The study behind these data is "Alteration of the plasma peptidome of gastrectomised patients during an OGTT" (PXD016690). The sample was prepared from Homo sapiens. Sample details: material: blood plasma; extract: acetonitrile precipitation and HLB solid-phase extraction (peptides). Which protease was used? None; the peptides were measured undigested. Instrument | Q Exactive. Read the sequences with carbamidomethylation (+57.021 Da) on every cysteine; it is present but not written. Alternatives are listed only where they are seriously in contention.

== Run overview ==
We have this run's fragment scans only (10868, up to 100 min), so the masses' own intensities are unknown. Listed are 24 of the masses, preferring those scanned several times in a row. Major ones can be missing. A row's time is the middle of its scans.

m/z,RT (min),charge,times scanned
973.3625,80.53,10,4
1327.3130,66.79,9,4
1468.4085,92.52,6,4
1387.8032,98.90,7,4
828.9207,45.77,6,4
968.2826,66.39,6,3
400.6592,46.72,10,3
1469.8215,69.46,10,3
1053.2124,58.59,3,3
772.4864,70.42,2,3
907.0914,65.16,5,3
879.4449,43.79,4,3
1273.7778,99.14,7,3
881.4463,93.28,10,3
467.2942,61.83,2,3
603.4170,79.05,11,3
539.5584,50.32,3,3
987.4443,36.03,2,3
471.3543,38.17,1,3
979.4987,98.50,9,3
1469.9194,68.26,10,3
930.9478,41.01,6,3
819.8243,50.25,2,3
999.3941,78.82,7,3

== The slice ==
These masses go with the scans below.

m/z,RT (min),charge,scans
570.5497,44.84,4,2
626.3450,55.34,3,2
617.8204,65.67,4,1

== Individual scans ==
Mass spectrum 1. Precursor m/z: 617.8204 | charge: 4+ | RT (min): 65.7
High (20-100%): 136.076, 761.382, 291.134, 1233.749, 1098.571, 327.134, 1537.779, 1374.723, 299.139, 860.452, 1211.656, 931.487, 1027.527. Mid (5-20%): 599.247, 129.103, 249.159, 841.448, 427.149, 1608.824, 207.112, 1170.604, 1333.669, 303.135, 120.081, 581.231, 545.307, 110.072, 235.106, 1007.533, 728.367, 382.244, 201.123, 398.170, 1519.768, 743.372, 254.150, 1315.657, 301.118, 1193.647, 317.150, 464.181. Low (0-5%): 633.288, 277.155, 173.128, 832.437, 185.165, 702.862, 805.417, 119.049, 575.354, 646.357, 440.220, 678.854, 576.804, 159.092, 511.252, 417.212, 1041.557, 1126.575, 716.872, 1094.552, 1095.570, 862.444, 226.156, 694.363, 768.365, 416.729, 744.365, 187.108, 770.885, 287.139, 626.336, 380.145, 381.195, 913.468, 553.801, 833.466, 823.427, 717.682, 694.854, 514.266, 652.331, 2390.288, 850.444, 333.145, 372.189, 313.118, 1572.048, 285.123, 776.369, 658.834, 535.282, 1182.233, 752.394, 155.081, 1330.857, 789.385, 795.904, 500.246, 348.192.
Matches:
- KPGVYTDVAYYLAWIREHTVS [0.99]
Peak labels: imm(H) (110.07); imm(Y) (136.08); int. PG (155.08); imm(W) (159.09); int. TV-CO (173.13); y2-H2O (187.11); int. TV (201.12); int. AY-CO (207.11); b2 (226.16); int. AY (235.11); int. YL-CO (249.16); int. PGV (254.15); int. YL (277.16); int. YY-CO (299.14); int. YY (327.13); int. YLA (348.19); b7-H2O++ (372.19); int. YTD (380.15); b7++ (381.20); b4 (382.24); int. AYY (398.17); int. PGVY (417.21); int. YYL (440.22); int. AYYL (511.25); y8++ (514.27); b5 (545.31); int. PGVYTD (633.29); b6 (646.36); y11-H2O++ (678.85); y6 (728.37); b7-H2O (743.37); b7-NH3 (744.37); b7 (761.38); y13-H2O++ (795.90); precursor+++ (823.43); y7 (841.45); b8 (860.45); b15-NH3++ (862.44); b9-H2O (913.47); b9 (931.49); y8 (1027.53); b10 (1094.55); y9 (1098.57); y10-H2O (1193.65); y10 (1211.66); y11 (1374.72); y12-H2O (1519.77); y12 (1537.78); y13 (1608.82)

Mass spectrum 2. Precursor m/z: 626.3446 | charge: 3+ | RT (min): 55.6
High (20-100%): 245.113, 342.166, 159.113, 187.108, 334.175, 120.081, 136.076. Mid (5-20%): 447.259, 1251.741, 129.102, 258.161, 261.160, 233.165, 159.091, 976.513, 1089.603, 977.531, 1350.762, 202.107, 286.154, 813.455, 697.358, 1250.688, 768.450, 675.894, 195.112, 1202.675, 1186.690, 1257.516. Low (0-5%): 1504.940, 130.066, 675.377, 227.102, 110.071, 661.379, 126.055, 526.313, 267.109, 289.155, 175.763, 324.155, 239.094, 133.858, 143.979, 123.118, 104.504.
Matches:
- SVFLIKGDKVWVYPPE [0.90]
Peak labels: imm(F) (120.08); imm(Y) (136.08); imm(W) (159.09); a2 (159.11); b2 (187.11); int. PP (195.11); y2-H2O (227.10); int. FL-CO (233.17); y2 (245.11); int. VW-CO (258.16); int. FL (261.16); int. VW (286.15); y3-H2O (324.16); b3 (334.18); y3 (342.17); b4 (447.26)

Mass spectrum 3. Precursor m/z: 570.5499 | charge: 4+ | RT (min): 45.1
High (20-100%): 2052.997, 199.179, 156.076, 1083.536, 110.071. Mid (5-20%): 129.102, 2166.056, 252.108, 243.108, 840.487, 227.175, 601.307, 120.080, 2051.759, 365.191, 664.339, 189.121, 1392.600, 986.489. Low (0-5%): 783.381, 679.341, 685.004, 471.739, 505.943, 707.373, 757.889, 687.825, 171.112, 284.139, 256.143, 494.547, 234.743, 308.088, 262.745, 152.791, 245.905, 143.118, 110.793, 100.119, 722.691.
Matches:
- ILGGHLDAKGSFPWQAKMVSH [0.90]
Peak labels: imm(H) (110.07); imm(F) (120.08); int. LG-CO (143.12); y1 (156.08); int. LG (171.11); a2 (199.18); b2 (227.18); y2 (243.11); int. GGH (252.11); int. PW-CO (256.14); int. PW (284.14); int. LGGH (365.19); y5 (601.31); y19+++ (685.00); y12++ (687.83); y20+++ (722.69); y7-NH3 (783.38); y8 (986.49); y9 (1083.54); y19 (2053.00)

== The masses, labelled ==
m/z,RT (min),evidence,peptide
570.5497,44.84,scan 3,ILGGHLDAKGSFPWQAKMVSH
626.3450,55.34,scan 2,SVFLIKGDKVWVYPPE
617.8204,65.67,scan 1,KPGVYTDVAYYLAWIREHTVS